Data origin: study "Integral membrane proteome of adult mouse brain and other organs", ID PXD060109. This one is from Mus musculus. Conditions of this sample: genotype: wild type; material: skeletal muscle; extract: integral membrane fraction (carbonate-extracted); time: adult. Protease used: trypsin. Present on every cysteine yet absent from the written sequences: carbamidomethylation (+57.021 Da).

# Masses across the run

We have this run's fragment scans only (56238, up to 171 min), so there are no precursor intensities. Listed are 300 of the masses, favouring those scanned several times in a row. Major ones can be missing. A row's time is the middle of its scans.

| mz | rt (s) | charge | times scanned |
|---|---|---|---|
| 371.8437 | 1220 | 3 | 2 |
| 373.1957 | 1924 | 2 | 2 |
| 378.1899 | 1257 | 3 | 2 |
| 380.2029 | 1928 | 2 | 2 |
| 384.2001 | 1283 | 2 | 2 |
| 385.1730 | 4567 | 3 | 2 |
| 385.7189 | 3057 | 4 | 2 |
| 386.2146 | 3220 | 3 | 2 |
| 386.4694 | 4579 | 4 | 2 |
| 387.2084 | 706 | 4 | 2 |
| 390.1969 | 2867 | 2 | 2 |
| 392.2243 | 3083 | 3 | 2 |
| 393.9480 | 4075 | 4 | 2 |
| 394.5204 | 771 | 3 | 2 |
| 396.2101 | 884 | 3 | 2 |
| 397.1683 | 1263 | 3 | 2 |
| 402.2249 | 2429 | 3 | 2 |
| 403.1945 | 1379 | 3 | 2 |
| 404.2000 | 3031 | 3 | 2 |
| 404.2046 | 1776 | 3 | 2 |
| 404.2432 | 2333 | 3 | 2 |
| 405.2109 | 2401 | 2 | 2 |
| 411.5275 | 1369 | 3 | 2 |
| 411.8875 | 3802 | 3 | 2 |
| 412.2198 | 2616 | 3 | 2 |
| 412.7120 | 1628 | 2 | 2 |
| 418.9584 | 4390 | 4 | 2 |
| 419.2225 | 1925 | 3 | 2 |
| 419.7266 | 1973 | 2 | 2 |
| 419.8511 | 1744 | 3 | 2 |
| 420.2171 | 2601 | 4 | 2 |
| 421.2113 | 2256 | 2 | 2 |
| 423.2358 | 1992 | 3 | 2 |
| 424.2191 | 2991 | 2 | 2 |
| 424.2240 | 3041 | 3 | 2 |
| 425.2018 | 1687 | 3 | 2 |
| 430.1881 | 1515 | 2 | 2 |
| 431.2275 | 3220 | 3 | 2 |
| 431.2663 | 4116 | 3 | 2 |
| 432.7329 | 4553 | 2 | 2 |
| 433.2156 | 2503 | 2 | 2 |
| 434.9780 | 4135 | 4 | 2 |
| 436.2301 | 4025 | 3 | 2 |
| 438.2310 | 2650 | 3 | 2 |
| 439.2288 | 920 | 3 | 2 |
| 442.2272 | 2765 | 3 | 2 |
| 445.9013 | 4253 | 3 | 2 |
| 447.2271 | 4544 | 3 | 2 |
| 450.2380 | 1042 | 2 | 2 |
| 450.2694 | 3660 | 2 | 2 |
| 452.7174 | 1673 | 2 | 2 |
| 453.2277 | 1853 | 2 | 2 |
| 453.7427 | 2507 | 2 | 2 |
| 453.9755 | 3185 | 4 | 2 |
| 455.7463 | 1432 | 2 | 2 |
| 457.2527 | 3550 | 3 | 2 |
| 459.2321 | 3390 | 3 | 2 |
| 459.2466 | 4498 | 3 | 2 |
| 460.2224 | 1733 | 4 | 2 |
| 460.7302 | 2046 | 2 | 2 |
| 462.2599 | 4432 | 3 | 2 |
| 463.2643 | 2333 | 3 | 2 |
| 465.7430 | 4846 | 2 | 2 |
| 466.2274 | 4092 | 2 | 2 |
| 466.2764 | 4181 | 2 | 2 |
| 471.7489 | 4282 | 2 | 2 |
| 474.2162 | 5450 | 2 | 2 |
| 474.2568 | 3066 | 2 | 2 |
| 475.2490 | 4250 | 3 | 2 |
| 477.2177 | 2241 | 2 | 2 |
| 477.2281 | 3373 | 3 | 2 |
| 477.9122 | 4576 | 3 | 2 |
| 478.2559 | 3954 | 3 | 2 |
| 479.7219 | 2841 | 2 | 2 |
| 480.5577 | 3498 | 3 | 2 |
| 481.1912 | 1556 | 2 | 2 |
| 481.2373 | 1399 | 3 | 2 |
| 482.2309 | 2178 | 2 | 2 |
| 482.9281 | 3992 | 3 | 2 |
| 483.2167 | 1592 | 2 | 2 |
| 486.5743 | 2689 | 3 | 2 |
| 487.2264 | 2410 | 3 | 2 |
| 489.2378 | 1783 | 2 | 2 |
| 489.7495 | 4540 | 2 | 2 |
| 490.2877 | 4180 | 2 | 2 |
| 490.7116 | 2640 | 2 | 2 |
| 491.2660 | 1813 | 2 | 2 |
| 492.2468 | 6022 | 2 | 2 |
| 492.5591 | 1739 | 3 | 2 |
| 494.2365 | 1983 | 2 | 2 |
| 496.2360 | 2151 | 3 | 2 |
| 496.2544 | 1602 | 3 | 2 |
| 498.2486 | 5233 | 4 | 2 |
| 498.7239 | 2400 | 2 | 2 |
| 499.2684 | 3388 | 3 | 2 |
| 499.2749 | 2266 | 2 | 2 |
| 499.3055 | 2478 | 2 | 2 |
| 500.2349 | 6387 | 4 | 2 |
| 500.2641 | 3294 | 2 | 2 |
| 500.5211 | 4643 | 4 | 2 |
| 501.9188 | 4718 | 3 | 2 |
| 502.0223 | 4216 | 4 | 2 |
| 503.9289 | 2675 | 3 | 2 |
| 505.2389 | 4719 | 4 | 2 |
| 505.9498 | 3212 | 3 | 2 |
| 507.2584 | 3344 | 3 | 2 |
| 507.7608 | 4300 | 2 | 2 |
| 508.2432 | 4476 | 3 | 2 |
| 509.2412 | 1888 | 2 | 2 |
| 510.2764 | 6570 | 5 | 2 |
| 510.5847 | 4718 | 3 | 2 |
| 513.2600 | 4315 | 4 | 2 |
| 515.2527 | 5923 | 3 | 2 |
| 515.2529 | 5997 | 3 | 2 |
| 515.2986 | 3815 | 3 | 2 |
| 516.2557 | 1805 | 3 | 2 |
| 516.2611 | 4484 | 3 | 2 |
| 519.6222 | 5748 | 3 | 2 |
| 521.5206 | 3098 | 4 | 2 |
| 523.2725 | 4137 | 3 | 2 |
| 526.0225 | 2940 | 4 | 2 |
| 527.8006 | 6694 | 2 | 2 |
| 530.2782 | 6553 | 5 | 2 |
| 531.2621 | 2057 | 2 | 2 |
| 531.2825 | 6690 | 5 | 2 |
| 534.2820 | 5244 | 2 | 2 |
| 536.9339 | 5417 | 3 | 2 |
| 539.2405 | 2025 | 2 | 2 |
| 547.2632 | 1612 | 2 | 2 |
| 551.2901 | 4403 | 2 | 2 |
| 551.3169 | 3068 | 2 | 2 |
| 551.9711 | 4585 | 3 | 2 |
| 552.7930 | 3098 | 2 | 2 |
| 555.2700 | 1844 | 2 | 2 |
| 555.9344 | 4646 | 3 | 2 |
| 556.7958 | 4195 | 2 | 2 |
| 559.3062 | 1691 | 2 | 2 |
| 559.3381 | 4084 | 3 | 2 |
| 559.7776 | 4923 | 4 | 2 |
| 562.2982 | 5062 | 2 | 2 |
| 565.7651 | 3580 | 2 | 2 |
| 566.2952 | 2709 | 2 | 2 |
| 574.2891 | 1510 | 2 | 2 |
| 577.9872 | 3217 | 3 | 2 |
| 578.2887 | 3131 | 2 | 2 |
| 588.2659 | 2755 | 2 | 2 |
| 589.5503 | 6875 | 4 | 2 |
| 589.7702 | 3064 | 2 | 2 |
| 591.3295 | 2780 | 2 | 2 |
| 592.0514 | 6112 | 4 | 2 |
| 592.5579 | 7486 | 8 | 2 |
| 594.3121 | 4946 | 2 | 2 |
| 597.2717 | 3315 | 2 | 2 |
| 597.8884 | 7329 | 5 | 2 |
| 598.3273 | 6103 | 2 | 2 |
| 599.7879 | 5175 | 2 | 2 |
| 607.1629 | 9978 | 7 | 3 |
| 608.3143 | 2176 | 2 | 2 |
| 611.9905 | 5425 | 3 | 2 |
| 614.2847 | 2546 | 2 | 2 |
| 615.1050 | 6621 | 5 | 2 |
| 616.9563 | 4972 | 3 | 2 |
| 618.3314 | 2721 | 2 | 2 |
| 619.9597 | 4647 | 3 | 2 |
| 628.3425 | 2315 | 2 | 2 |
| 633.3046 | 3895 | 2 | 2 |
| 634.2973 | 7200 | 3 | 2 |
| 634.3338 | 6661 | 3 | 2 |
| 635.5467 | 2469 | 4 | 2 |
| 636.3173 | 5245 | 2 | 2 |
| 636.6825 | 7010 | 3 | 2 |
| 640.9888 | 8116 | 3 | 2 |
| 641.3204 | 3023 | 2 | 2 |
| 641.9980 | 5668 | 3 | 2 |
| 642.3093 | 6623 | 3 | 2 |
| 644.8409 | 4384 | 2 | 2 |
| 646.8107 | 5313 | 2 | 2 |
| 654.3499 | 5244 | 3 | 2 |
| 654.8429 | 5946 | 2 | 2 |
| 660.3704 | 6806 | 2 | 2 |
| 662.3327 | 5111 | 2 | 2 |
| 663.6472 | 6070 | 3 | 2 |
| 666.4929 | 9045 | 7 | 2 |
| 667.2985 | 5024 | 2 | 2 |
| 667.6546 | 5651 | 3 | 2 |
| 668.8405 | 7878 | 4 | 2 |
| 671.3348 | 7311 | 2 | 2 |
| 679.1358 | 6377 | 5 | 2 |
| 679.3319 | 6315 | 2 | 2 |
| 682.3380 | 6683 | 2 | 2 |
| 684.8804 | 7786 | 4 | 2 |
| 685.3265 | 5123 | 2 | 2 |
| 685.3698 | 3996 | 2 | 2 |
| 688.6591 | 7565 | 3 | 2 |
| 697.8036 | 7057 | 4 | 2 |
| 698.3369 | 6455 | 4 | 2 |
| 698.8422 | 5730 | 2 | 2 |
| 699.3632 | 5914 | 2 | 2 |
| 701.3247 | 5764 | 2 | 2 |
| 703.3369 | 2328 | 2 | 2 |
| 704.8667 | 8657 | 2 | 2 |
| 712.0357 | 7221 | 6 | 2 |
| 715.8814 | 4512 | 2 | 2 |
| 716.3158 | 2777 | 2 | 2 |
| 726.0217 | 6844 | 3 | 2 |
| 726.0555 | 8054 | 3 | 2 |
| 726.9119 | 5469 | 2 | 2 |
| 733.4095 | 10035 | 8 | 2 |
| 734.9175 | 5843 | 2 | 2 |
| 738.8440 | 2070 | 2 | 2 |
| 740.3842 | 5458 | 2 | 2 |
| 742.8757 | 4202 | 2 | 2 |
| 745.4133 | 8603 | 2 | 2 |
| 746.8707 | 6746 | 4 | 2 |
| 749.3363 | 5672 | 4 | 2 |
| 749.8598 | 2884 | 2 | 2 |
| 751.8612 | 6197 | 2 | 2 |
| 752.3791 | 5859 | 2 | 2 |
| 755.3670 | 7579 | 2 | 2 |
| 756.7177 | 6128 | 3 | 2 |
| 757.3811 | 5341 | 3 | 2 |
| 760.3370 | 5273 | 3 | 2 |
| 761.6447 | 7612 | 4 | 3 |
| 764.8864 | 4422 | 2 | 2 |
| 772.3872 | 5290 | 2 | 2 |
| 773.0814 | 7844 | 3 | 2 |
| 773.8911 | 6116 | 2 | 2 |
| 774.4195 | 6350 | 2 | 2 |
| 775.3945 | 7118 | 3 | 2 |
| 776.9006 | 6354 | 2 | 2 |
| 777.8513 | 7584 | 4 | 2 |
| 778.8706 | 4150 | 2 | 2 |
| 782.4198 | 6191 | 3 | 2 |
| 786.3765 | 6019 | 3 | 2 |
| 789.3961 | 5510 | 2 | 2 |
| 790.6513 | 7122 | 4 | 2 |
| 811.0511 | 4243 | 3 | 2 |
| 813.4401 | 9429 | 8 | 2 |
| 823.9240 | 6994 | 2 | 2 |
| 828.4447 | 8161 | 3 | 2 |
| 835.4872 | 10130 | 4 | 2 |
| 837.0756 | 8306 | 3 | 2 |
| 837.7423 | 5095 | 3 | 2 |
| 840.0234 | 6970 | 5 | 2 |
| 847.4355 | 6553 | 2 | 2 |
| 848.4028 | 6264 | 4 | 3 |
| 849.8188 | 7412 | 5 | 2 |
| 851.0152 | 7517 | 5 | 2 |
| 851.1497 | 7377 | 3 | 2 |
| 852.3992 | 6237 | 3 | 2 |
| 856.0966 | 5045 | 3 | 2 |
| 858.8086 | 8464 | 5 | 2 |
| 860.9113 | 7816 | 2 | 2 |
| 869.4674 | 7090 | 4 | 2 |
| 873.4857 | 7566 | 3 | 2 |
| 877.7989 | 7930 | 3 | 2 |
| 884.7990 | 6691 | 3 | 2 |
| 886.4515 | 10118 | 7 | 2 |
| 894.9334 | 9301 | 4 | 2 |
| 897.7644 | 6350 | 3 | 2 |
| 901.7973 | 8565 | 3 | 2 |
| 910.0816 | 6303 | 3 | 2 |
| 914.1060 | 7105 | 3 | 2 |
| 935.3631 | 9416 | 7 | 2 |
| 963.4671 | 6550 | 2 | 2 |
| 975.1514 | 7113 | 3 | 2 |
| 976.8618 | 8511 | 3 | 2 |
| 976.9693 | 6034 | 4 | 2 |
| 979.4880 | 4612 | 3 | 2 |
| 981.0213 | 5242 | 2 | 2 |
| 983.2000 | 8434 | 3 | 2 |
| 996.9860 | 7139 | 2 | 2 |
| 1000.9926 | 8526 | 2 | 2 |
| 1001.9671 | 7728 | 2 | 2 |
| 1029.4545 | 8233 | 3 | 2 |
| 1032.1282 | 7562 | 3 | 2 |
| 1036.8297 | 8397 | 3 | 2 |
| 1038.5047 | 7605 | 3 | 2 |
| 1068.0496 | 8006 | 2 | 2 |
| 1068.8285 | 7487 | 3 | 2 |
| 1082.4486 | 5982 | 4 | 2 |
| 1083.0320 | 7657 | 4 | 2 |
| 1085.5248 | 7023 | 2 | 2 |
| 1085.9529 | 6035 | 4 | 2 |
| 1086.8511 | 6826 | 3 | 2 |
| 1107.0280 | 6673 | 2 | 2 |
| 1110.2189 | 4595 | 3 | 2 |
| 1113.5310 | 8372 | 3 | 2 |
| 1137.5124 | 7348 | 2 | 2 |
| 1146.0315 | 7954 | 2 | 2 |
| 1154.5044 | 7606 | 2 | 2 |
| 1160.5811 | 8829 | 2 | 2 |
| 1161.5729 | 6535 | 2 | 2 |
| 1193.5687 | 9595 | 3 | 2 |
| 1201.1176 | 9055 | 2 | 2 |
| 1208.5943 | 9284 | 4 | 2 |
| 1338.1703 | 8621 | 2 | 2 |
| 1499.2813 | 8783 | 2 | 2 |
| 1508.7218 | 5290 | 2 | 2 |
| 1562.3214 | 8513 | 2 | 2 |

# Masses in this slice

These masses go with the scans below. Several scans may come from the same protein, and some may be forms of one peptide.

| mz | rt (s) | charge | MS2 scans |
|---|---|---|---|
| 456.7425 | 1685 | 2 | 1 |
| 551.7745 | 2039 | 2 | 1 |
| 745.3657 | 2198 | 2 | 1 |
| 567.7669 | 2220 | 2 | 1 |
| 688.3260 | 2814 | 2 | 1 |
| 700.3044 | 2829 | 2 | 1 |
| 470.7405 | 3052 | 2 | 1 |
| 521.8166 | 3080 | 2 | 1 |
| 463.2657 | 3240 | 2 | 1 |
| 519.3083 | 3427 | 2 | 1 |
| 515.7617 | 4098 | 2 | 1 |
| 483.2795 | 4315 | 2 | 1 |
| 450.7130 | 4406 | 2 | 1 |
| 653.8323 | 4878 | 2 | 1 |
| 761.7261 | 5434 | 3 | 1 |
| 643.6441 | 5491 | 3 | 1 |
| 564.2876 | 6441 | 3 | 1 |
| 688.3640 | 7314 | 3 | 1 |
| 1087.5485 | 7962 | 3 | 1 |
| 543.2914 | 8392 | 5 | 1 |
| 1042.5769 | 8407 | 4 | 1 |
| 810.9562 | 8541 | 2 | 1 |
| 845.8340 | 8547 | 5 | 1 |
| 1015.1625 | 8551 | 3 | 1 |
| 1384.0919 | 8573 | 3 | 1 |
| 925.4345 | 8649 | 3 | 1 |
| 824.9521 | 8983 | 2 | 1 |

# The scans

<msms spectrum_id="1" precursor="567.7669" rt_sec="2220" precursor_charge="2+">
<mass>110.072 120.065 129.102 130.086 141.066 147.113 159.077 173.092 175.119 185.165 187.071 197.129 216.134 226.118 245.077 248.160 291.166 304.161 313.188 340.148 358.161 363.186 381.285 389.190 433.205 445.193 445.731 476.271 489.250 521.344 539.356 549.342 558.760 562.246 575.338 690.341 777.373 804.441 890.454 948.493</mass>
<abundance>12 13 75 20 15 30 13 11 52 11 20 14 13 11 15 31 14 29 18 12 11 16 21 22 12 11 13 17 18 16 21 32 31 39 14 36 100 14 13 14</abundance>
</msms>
Interpretation: [Formyl]-ESLSKEEER
Conf.: very likely
Interpreted peaks: 175.119 = y1, 216.134 = int SK, 245.077 = b2, 304.161 = y2, 340.148 = b3-H2O, 358.161 = b3, 389.190 = y6^2, 433.205 = y3, 445.193 = b4, 445.731 = y7^2, 489.250 = y8^2, 558.760 = parent-H2O^2, 562.246 = y4, 690.341 = y5, 777.373 = y6, 890.454 = y7

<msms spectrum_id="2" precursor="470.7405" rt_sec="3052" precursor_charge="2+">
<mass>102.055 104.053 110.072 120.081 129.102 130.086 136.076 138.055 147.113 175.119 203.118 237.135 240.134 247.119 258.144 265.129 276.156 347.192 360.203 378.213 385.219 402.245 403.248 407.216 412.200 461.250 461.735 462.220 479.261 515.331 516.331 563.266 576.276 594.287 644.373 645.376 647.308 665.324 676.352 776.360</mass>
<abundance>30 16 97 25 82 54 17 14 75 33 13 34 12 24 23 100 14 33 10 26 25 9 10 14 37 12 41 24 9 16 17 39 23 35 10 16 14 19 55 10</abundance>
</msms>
Interpretation: [Formyl]-VHLTDAEK
Conf.: very likely
Interpreted peaks: 102.055 = immonium E, 110.072 = immonium H, 129.102 = y1-H2O, 130.086 = y1-NH3, 147.113 = y1, 237.135 = a2, 240.134 = b4^2, 247.119 = b2-H2O, 258.144 = y2-H2O, 265.129 = b2, 276.156 = y2, 347.192 = y3, 360.203 = b3-H2O, 378.213 = b3, 461.250 = b4-H2O, 461.735 = parent-H2O^2, 462.220 = y4, 479.261 = b4, 563.266 = y5, 576.276 = b5-H2O, 594.287 = b5, 647.308 = b6-H2O, 665.324 = b6, 676.352 = y6, 776.360 = b7-H2O

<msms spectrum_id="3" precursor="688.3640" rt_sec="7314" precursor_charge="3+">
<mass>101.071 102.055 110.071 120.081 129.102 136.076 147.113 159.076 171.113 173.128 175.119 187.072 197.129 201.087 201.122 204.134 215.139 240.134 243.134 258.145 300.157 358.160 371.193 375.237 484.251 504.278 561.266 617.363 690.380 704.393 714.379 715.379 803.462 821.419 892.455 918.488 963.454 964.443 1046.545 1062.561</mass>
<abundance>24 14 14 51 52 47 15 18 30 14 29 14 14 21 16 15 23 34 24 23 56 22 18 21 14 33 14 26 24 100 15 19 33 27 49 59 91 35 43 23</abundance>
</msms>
Interpretation: GSIYLAGQNLQDVSLESLR
Conf.: near certain
Interpreted peaks: 101.071 = immonium Q, 102.055 = immonium E, 136.076 = immonium Y, 175.119 = y1, 240.134 = b3-H2O, 258.145 = b3, 375.237 = y3, 484.251 = int QNLQ, 504.278 = y4, 617.363 = y5, 704.393 = y6, 803.462 = y7, 918.488 = y8, 1046.545 = y9

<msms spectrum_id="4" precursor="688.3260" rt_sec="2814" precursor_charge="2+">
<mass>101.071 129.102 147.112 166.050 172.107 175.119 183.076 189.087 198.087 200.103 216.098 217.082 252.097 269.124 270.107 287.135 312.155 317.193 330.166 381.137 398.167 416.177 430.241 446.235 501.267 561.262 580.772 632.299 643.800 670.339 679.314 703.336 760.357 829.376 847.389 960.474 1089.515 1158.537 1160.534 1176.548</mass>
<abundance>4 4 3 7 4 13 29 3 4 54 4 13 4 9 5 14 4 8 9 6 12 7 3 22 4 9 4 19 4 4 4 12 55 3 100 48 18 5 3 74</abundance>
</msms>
Interpretation: AQSELSGAADEAAR
Conf.: near certain
Interpreted peaks: 101.071 = immonium Q, 172.107 = a2, 175.119 = y1, 183.076 = b2-NH3, 189.087 = int SE-CO, 198.087 = int QS-H2O, 200.103 = b2, 216.098 = int QS, 217.082 = int SE, 269.124 = b3-H2O, 270.107 = b3-NH3, 287.135 = b3, 312.155 = int SEL-H2O, 317.193 = y3, 330.166 = int SEL, 398.167 = b4-H2O, 416.177 = b4, 446.235 = y4, 561.262 = y5, 632.299 = y6, 643.800 = y13-H2O^2, 679.314 = parent-H2O^2, 703.336 = y7, 760.357 = y8, 829.376 = y9-H2O, 847.389 = y9, 960.474 = y10, 1089.515 = y11, 1158.537 = y12-H2O, 1176.548 = y12

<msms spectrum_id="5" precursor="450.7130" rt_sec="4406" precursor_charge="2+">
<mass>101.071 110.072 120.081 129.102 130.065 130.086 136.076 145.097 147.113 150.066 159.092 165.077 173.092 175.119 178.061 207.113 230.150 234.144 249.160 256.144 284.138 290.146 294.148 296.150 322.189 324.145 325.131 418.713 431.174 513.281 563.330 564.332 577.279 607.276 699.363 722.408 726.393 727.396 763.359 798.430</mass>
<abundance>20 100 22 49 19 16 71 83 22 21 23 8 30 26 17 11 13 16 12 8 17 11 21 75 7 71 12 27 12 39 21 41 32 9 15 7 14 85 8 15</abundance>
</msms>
Interpretation: not identified

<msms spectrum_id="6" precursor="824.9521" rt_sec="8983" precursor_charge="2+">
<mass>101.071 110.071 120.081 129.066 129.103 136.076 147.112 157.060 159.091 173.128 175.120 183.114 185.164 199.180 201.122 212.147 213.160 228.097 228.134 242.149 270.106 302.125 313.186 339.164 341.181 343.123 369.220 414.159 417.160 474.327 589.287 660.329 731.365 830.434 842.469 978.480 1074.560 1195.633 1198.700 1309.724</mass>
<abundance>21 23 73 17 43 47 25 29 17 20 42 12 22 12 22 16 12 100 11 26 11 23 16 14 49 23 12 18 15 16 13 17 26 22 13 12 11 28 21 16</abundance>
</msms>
Interpretation: [Formyl]-QALIDMNTLFTLLK
Conf.: toss-up
Interpreted peaks: 101.071 = immonium Q, 120.081 = immonium F, 129.066 = a1, 129.103 = y1-H2O, 147.112 = y1, 157.060 = b1, 228.097 = b2, 313.186 = a3, 341.181 = b3, 474.327 = y4, 1195.633 = y10

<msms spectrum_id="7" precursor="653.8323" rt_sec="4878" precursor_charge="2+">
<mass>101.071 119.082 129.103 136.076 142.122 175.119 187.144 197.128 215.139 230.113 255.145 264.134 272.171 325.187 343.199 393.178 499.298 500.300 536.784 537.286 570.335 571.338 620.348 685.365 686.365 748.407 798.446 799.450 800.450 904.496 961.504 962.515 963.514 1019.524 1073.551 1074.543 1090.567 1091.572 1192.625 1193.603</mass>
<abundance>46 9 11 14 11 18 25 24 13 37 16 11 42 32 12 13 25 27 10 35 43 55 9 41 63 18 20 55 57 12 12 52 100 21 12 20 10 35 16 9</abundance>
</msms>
Interpretation: unidentified
Seems to contain ions of: ITQYLDAGGIPR, 2+, precursor 652.35. Ions: 175.119 = y1, 215.139 = b2, 272.171 = y2, 343.199 = b3, 499.298 = y5, 570.335 = y6, 685.365 = y7, 798.446 = y8, 961.504 = y9

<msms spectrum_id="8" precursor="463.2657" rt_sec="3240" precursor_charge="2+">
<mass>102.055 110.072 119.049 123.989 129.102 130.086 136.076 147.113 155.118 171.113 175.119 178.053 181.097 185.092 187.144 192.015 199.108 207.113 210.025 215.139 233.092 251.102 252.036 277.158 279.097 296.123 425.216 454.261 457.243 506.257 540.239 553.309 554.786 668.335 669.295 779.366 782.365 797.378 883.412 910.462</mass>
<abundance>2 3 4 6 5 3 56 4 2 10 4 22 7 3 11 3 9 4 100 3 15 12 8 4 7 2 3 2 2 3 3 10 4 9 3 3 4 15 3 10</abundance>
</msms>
Interpretation: none found

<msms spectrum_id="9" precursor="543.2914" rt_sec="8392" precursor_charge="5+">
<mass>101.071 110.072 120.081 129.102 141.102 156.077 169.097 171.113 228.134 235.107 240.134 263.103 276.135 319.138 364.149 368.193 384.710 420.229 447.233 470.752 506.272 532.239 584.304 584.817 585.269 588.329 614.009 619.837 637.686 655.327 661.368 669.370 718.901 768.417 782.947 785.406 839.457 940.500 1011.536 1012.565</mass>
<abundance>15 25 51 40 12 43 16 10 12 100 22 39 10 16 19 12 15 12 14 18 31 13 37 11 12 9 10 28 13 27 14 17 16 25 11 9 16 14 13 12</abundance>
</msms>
Interpretation: DFTPAAQAAFQKVVAGVATALAHKYH
Conf.: near certain
Interpreted peaks: 101.071 = immonium Q, 110.072 = immonium H, 120.081 = immonium F, 141.102 = int PA-CO, 156.077 = y1, 169.097 = int PA, 171.113 = int VA, 228.134 = int VAG, 235.107 = a2, 240.134 = int PAA, 263.103 = b2, 276.135 = int FQ, 319.138 = y2, 364.149 = b3, 368.193 = int PAAQ, 384.710 = y6^2, 420.229 = y7^2, 447.233 = y3, 470.752 = y8^2, 506.272 = y9^2, 532.239 = b5, 585.269 = b6-H2O, 614.009 = y17^3, 619.837 = y12^2, 637.686 = y18^3, 655.327 = y5, 661.368 = y19^3, 669.370 = y13^2, 718.901 = y14^2, 768.417 = y6, 782.947 = y15^2, 839.457 = y7, 940.500 = y8, 1011.536 = y9

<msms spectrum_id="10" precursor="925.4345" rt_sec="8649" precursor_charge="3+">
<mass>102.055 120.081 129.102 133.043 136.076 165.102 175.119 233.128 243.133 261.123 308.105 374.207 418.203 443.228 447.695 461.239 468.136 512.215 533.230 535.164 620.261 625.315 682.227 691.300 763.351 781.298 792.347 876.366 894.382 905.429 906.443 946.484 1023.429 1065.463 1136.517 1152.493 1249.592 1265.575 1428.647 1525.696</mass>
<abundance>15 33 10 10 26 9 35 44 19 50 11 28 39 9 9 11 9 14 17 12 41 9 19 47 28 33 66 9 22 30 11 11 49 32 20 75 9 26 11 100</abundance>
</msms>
Interpretation: FCCVDVLEILPYLSCLTASDQDR
Conf.: near certain
Interpreted peaks: 102.055 = immonium E, 120.081 = immonium F, 133.043 = immonium C(cam), 136.076 = immonium Y, 175.119 = y1, 233.128 = int PY-CO, 243.133 = int LE, 261.123 = int PY, 308.105 = b2, 374.207 = int LPY, 418.203 = y3, 461.239 = int PYLS, 468.136 = b3, 533.230 = y4, 535.164 = int CCVD, 620.261 = y5, 682.227 = b5, 691.300 = y6, 763.351 = y13^2, 781.298 = b6, 792.347 = y7, 876.366 = b7-H2O, 894.382 = b7, 905.429 = y8, 1023.429 = b8, 1065.463 = y9, 1136.517 = b9, 1152.493 = y10, 1249.592 = b10, 1265.575 = y11, 1428.647 = y12, 1525.696 = y13

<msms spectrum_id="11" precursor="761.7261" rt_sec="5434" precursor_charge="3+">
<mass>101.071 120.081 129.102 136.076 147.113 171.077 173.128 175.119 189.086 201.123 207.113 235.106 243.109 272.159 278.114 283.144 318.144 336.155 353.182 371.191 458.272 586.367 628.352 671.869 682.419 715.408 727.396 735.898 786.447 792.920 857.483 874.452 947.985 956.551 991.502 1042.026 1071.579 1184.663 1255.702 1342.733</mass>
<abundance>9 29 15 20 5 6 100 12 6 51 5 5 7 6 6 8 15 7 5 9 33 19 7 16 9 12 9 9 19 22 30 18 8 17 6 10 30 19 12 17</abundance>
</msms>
Interpretation: TVTSFYNQSAIDVAAEKPSVR
Conf.: near certain
Interpreted peaks: 101.071 = immonium Q, 120.081 = immonium F, 136.076 = immonium Y, 171.077 = int TS-H2O, 173.128 = a2, 175.119 = y1, 189.086 = int TS, 201.123 = b2, 207.113 = int SF-CO, 235.106 = int SF, 243.109 = int NQ, 272.159 = int SAI, 278.114 = int YN, 318.144 = int TSF-H2O, 336.155 = int TSF, 371.191 = b4-H2O, 458.272 = y4, 586.367 = y5, 628.352 = y12^2, 671.869 = y13^2, 715.408 = y6, 735.898 = y14^2, 786.447 = y7, 792.920 = y15^2, 857.483 = y8, 874.452 = y16^2, 947.985 = y17^2, 956.551 = y9, 991.502 = y18^2, 1042.026 = y19^2, 1071.579 = y10, 1184.663 = y11, 1255.702 = y12, 1342.733 = y13

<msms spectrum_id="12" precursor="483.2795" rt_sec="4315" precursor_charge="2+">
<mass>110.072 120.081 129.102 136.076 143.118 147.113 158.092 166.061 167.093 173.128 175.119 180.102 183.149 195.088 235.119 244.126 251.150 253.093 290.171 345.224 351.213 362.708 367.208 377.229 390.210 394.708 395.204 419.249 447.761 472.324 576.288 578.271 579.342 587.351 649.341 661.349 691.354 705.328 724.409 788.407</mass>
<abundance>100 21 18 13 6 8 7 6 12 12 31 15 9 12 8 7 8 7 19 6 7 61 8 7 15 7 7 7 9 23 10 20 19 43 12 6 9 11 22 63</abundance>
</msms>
Interpretation: AGLHDAILR
Conf.: near certain
Interpreted peaks: 110.072 = immonium H, 158.092 = y1-NH3, 175.119 = y1, 251.150 = int LH, 253.093 = int HD, 362.708 = y6^2, 419.249 = y7^2, 447.761 = y8^2, 472.324 = y4, 587.351 = y5, 724.409 = y6

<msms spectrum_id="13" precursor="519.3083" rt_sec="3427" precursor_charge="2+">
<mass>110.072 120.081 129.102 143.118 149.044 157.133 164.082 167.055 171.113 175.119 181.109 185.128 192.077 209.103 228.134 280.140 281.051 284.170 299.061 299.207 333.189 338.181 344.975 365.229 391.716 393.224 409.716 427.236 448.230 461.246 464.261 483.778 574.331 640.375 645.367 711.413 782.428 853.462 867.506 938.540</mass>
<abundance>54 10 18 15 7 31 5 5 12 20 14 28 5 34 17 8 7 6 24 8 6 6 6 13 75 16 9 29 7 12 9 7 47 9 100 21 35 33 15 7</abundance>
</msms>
Interpretation: VAGVATALAHK
Conf.: very likely
Interpreted peaks: 110.072 = immonium H, 129.102 = y1-H2O, 143.118 = a2, 171.113 = b2, 228.134 = b3, 284.170 = y2, 338.181 = y3-NH3, 393.224 = int ALAH, 640.375 = y6, 711.413 = y7, 867.506 = y9, 938.540 = y10

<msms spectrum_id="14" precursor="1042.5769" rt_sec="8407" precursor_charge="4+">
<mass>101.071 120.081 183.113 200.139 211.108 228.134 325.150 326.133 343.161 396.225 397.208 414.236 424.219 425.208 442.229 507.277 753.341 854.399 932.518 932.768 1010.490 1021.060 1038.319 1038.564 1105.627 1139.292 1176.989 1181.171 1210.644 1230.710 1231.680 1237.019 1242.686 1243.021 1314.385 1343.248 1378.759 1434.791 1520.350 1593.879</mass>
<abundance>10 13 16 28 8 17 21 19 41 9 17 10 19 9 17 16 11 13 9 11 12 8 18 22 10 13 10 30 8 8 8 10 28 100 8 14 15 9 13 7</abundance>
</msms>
Interpretation: QVDVPTLTGAFGILASHVPTLQVLRPGLVVVHTEDGTTTK
Conf.: toss-up
Interpreted peaks: 101.071 = a1, 120.081 = immonium F, 200.139 = a2, 211.108 = b2-NH3, 228.134 = b2, 325.150 = b3-H2O, 326.133 = b3-NH3, 343.161 = b3, 414.236 = a4, 424.219 = b4-H2O, 425.208 = b4-NH3, 442.229 = b4, 507.277 = y5, 1038.319 = parent-NH3^4, 1038.564 = parent-NH3^4 iso1, 1181.171 = y22^2, 1230.710 = y23^2, 1242.686 = y36^3, 1243.021 = y36^3 iso1, 1434.791 = y27^2

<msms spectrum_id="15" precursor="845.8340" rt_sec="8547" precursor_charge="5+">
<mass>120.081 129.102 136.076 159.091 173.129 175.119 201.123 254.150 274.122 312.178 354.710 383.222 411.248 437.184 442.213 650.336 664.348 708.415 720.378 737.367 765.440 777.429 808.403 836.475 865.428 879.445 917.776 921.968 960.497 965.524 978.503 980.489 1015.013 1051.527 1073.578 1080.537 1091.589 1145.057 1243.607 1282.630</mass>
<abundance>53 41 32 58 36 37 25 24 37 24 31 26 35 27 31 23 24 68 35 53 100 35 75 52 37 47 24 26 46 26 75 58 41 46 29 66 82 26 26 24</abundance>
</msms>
Interpretation: KYSVWIGGSILASLSTFQQMWISKQEYDEAGPPIVHR with an M+3 precursor
Conf.: long shot
Also possible: KYSVWIGGSILASLSTFQQMWISKQ[Deamidated]EYDEAGPPIVHR with an M+2 precursor (long shot); KYSVWIGGSILASLSTFQQ[Deamidated]MWISKQEYDEAGPPIVHR with an M+2 precursor (long shot); KYSVWIGGSILASLSTFQ[Deamidated]QMWISKQEYDEAGPPIVHR with an M+2 precursor (long shot)
Either deamidation, or the instrument picked a heavier isotope.
Interpreted peaks under the best match: 120.081 = immonium F, 136.076 = immonium Y, 159.091 = immonium W, 175.119 = y1, 312.178 = y2, 411.248 = y3, 664.348 = b5, 777.429 = b6, 960.497 = b9-H2O, 978.503 = b9, 1073.578 = b10-H2O, 1091.589 = b10

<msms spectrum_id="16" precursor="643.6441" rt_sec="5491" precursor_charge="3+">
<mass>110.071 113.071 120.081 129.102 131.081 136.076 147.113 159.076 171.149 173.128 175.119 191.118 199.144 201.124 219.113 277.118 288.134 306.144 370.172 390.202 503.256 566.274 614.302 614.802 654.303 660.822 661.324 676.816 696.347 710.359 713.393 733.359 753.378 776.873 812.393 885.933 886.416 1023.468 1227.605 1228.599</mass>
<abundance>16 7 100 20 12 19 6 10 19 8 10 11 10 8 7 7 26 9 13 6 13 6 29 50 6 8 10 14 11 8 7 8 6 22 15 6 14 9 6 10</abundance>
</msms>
Interpretation: GTFASLSELHCDKLHVD
Conf.: near certain
Interpreted peaks: 110.071 = immonium H, 120.081 = immonium F, 131.081 = a2, 159.076 = b2, 173.128 = int SL-CO, 191.118 = int FA-CO, 201.124 = int SL, 219.113 = int FA, 288.134 = b3-H2O, 306.144 = b3, 370.172 = y3, 676.816 = y11^2, 733.359 = y12^2, 776.873 = y13^2, 812.393 = y14^2, 885.933 = y15^2, 886.416 = y7, 1023.468 = y8

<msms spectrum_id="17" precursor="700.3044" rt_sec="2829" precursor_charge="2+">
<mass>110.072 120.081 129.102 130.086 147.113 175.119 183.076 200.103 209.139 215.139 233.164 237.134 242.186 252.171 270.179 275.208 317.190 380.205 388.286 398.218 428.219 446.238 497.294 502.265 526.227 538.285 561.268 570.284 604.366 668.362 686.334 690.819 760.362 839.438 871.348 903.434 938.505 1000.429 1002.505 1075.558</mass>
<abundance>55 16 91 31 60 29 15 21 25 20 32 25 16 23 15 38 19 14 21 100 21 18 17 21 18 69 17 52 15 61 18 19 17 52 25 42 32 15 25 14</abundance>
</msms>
Interpretation: AQSELSGAADEAAR plus an aluminium ion in place of three protons (+23.958 Da), site not determined
Conf.: toss-up
Interpreted peaks: 175.119 = y1, 183.076 = b2-NH3, 200.103 = b2, 317.190 = y3, 428.219 = y4-H2O, 446.238 = y4, 561.268 = y5, 760.362 = y8

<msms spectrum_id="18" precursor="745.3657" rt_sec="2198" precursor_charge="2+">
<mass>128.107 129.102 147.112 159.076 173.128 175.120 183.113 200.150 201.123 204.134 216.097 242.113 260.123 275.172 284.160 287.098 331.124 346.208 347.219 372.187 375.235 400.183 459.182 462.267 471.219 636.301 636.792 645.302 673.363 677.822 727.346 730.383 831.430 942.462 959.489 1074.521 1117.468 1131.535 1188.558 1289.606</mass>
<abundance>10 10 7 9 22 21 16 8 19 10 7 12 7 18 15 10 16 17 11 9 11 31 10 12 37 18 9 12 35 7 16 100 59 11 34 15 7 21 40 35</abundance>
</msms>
Interpretation: VTTGGN[Deamidated]QTGPNSSIR
Conf.: near certain
Interpreted peaks: 159.076 = int TG, 173.128 = a2, 175.120 = y1, 183.113 = b2-H2O, 201.123 = b2, 216.097 = int TGG, 242.113 = int TTG-H2O, 260.123 = int TTG, 284.160 = b3-H2O, 331.124 = int TGGN[Deamidated], 375.235 = y3, 462.267 = y4, 636.301 = y13-H2O^2, 636.792 = y13-NH3^2, 645.302 = y13^2, 673.363 = y6, 730.383 = y7, 831.430 = y8, 942.462 = y9-NH3, 959.489 = y9, 1074.521 = y10, 1131.535 = y11, 1188.558 = y12, 1289.606 = y13

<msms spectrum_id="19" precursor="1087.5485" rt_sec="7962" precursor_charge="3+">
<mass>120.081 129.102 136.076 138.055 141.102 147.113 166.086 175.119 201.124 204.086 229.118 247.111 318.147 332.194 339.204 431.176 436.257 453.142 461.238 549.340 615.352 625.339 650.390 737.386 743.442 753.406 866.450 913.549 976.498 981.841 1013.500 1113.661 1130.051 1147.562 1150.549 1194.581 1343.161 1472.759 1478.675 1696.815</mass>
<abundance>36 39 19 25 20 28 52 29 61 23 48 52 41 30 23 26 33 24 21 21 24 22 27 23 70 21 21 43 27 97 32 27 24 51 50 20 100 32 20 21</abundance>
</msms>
Interpretation: VM[Oxidation]APPLQITPQTATVAFDNVHFEYIEGQK
Conf.: very likely
Interpreted peaks: 120.081 = immonium F, 129.102 = y1-H2O, 136.076 = immonium Y, 147.113 = y1, 247.111 = b2, 318.147 = b3, 332.194 = y3, 339.204 = int PLQ, 436.257 = int PPLQ, 461.238 = y4, 549.340 = int PPLQI, 625.339 = b6, 650.390 = int PPLQIT, 737.386 = y6, 753.406 = b7, 981.841 = y26^3, 1013.500 = y8, 1147.562 = y20^2, 1150.549 = y9, 1478.675 = y12, 1696.815 = y14

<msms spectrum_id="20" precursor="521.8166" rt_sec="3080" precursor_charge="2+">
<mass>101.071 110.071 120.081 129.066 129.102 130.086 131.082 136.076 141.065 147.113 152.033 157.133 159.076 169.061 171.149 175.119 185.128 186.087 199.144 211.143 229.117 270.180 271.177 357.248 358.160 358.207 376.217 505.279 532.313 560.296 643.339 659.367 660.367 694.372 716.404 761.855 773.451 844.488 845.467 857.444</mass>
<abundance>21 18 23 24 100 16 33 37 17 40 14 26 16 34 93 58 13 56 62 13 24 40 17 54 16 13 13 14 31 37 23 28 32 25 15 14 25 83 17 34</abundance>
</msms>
Interpretation: VVAIQGVQTK
Conf.: near certain
Interpreted peaks: 101.071 = immonium Q, 129.102 = y1-H2O, 130.086 = y1-NH3, 147.113 = y1, 171.149 = a2, 199.144 = b2, 270.180 = b3, 358.207 = y3-H2O, 376.217 = y3, 532.313 = y5, 643.339 = y6-NH3, 660.367 = y6, 773.451 = y7, 844.488 = y8

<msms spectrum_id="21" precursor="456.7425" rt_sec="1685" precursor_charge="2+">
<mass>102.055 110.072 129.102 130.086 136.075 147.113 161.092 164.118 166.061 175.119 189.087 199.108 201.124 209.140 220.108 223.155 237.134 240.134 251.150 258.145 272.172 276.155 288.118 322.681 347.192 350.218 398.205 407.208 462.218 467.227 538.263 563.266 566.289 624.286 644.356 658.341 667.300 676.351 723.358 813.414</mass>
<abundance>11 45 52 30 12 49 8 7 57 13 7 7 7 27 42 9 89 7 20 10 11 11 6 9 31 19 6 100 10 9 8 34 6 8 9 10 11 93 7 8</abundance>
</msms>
Relative to scan 2, the neutral mass is about 28.00 Da lighter. Recurring here: that scan's y1, y2, y3, y4, y5 and y6. Shifted by that mass: scan 2's b2 to 237.134, b3 to 350.218, b5 to 566.289.
Interpretation: VHLTDAEK
Conf.: near certain
Interpreted peaks: 102.055 = immonium E, 110.072 = immonium H, 129.102 = y1-H2O, 130.086 = y1-NH3, 147.113 = y1, 209.140 = a2, 223.155 = int HL-CO, 237.134 = b2, 251.150 = int HL, 258.145 = y2-H2O, 276.155 = y2, 288.118 = int TDA, 347.192 = y3, 350.218 = b3, 398.205 = y7-H2O^2, 407.208 = y7^2, 462.218 = y4, 467.227 = int HLTD, 563.266 = y5, 566.289 = b5, 658.341 = y6-H2O, 676.351 = y6, 813.414 = y7

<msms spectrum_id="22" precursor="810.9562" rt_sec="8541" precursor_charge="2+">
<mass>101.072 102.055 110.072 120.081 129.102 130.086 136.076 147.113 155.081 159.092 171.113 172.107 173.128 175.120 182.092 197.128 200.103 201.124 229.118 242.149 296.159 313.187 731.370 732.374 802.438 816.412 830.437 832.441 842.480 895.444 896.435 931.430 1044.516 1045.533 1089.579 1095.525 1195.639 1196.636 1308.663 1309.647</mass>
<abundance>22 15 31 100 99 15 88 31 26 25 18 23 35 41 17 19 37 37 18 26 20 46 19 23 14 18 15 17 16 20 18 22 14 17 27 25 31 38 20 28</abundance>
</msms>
Interpretation: QALIDMNTLFTLLK
Conf.: very likely
Interpreted peaks: 101.072 = a1, 120.081 = immonium F, 129.102 = y1-H2O, 130.086 = y1-NH3, 147.113 = y1, 172.107 = a2, 182.092 = b2-H2O, 200.103 = b2, 296.159 = b3-NH3, 313.187 = b3, 802.438 = parent-NH3^2, 1195.639 = y10, 1196.636 = y10 iso1

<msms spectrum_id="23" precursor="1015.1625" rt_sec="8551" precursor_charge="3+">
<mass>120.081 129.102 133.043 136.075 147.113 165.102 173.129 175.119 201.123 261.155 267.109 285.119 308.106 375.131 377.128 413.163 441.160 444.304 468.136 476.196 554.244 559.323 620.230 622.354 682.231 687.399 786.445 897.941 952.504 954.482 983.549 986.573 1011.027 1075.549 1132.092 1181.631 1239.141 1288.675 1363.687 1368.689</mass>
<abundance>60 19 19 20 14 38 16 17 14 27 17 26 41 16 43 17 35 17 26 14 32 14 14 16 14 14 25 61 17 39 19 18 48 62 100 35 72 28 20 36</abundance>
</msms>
Compared with scan 10, the neutral mass is about 269.18 Da heavier. Shared peaks include scan 10's b2, b3, b5 and y1. Shifted by that mass, divided by the ion's charge: scan 10's y13^2 to 897.941 (y15^2 here).
Interpretation: FCCVDVLEILPYLSCLTASDQDRLR
Conf.: near certain
Interpreted peaks: 120.081 = immonium F, 133.043 = immonium C(cam), 136.075 = immonium Y, 173.129 = int LS-CO, 175.119 = y1, 201.123 = int LS, 308.106 = b2, 375.131 = int CVD, 444.304 = y3, 468.136 = b3, 559.323 = y4, 682.231 = b5, 897.941 = y15^2, 954.482 = y16^2, 1011.027 = y17^2, 1075.549 = y18^2, 1132.092 = y19^2, 1181.631 = y20^2, 1239.141 = y21^2, 1288.675 = y22^2, 1368.689 = y23^2

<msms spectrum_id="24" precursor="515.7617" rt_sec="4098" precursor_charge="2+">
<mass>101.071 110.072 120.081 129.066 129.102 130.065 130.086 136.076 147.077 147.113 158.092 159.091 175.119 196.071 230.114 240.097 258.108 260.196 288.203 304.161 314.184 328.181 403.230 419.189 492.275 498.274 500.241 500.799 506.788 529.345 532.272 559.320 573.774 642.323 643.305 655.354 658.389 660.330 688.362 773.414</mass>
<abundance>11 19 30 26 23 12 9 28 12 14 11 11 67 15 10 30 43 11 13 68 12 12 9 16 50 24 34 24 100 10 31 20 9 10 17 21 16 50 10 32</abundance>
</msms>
Interpretation: QELQDELR
Conf.: near certain
Interpreted peaks: 101.071 = a1, 158.092 = y1-NH3, 175.119 = y1, 230.114 = a2, 240.097 = b2-H2O, 258.108 = b2, 288.203 = y2, 532.272 = y4, 642.323 = y5-H2O, 643.305 = y5-NH3, 660.330 = y5, 773.414 = y6

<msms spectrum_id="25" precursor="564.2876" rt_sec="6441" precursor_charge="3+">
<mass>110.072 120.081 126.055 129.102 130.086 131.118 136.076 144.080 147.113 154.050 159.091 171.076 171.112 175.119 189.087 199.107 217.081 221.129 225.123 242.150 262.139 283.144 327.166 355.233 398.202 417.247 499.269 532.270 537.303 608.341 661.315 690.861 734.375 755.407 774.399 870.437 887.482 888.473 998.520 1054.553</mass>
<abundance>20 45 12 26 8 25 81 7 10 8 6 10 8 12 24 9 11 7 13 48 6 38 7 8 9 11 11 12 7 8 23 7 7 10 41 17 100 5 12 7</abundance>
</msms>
Interpretation: no confident match
Seems to contain ions of: LQLLEDLER, 2+, precursor 564.82. Ions: 175.119 = y1, 242.150 = b2, 355.233 = b3, 417.247 = y3, 532.270 = y4, 661.315 = y5, 774.399 = y6, 887.482 = y7

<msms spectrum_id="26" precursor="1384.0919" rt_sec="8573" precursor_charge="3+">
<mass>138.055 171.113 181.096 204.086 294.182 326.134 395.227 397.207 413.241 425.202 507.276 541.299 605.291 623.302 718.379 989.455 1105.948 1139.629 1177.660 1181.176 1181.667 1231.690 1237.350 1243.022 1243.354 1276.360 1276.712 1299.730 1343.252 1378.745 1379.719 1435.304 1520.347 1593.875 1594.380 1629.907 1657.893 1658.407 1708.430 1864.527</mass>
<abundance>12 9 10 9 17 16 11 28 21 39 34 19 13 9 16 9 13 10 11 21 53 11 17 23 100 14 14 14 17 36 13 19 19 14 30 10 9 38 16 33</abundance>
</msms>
Interpretation: [Gln->pyro-Glu]-QVDVPTLTGAFGILASHVPTLQVLRPGLVVVHTEDGTTTK
Conf.: toss-up
Interpreted peaks: 326.134 = b3, 397.207 = a4, 413.241 = int PTLT, 425.202 = b4, 507.276 = y5, 541.299 = int PTLTGA, 605.291 = b6-H2O, 623.302 = b6, 718.379 = b7-H2O, 989.455 = y9

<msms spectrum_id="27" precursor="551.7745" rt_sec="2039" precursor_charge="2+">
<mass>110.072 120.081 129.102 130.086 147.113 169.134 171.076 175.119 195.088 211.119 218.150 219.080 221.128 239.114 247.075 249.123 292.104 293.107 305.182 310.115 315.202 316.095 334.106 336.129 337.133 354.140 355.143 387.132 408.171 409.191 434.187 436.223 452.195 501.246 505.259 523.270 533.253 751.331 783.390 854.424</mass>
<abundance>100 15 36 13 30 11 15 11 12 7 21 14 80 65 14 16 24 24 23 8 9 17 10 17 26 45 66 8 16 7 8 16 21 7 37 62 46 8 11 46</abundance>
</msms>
Interpretation: TFAEDKTYK
Conf.: near certain
Interpreted peaks: 120.081 = immonium F, 129.102 = y1-H2O, 130.086 = y1-NH3, 147.113 = y1, 221.128 = a2, 249.123 = b2, 501.246 = y8^2, 783.390 = y6, 854.424 = y7

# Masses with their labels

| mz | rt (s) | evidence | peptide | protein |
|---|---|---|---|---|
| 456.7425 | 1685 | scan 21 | VHLTDAEK | Hbb-b1 (or a close relative) |
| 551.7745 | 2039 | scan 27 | TFAEDKTYK | Mavs |
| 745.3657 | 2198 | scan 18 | VTTGGN[Deamidated]QTGPNSSIR | Mavs |
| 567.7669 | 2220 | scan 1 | [Formyl]-ESLSKEEER | Abcb7 |
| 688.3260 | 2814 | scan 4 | AQSELSGAADEAAR | Atp5f1d |
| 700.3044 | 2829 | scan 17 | AQSELSGAADEAAR and an aluminium ion in place of three protons (+23.958 Da), position not fixed by the fragments (only a guess) | Atp5f1d, if the peptide is right |
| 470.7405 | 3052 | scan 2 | [Formyl]-VHLTDAEK | Hbb-b1 (or a close relative) |
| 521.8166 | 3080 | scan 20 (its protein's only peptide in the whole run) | VVAIQGVQTK | Fgf13 (rests on one peptide) |
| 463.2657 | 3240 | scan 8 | no label | - |
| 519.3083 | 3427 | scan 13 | VAGVATALAHK | Hbb-b1 (or a close relative) |
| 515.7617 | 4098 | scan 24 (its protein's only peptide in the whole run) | QELQDELR | Skil (rests on one peptide) |
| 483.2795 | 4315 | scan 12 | AGLHDAILR | Abcb7 |
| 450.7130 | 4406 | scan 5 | no label | - |
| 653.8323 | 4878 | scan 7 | no label | - |
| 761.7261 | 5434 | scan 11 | TVTSFYNQSAIDVAAEKPSVR | Bckdk |
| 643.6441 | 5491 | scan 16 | GTFASLSELHCDKLHVD | Hbb-b1 (or a close relative) |
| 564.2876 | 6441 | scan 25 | no label | - |
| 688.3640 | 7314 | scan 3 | GSIYLAGQNLQDVSLESLR | Abcb7 |
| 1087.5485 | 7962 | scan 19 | VM[Oxidation]APPLQITPQTATVAFDNVHFEYIEGQK | Abcb7 |
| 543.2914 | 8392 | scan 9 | DFTPAAQAAFQKVVAGVATALAHKYH | Hbb-b1 (or a close relative) |
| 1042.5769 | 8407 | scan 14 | QVDVPTLTGAFGILASHVPTLQVLRPGLVVVHTEDGTTTK (uncertain) | Atp5f1d, if the peptide is right |
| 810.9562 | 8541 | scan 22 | QALIDMNTLFTLLK | Abcb7 |
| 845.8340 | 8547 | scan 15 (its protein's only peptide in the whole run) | KYSVWIGGSILASLSTFQQMWISKQEYDEAGPPIVHR with an M+3 precursor (only a guess) | Actbl2, if the peptide is right (rests on one peptide) |
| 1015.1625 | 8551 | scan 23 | FCCVDVLEILPYLSCLTASDQDRLR | Mavs |
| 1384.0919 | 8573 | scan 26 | [Gln->pyro-Glu]-QVDVPTLTGAFGILASHVPTLQVLRPGLVVVHTEDGTTTK (uncertain) | Atp5f1d, if the peptide is right |
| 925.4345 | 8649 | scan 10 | FCCVDVLEILPYLSCLTASDQDR | Mavs |
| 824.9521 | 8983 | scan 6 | [Formyl]-QALIDMNTLFTLLK (only a guess) | Abcb7, if the peptide is right |

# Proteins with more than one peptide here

- Scans 1, 3, 12, 19 and 22: 5 peptides of Iron-sulfur clusters transporter ABCB7, mitochondrial (Abcb7, Q61102). These scans cover residues 436-449, 458-486, 527-545, 585-593 and 725-733 of its 752 residues. Scan 6 may belong here too.
- Scans 2, 9, 13, 16 and 21: 4 peptides of Hemoglobin subunit beta-1 (Hbb-b1, P02088). These scans cover residues 2-9, 84-100 and 122-147 of its 147 residues. Each could also come from a close relative.
- Scans 10, 18, 23 and 27: 4 peptides of Mitochondrial antiviral-signaling protein (Mavs, Q8VCF0). These scans cover residues 2-10, 19-43 and 372-386 of its 503 residues.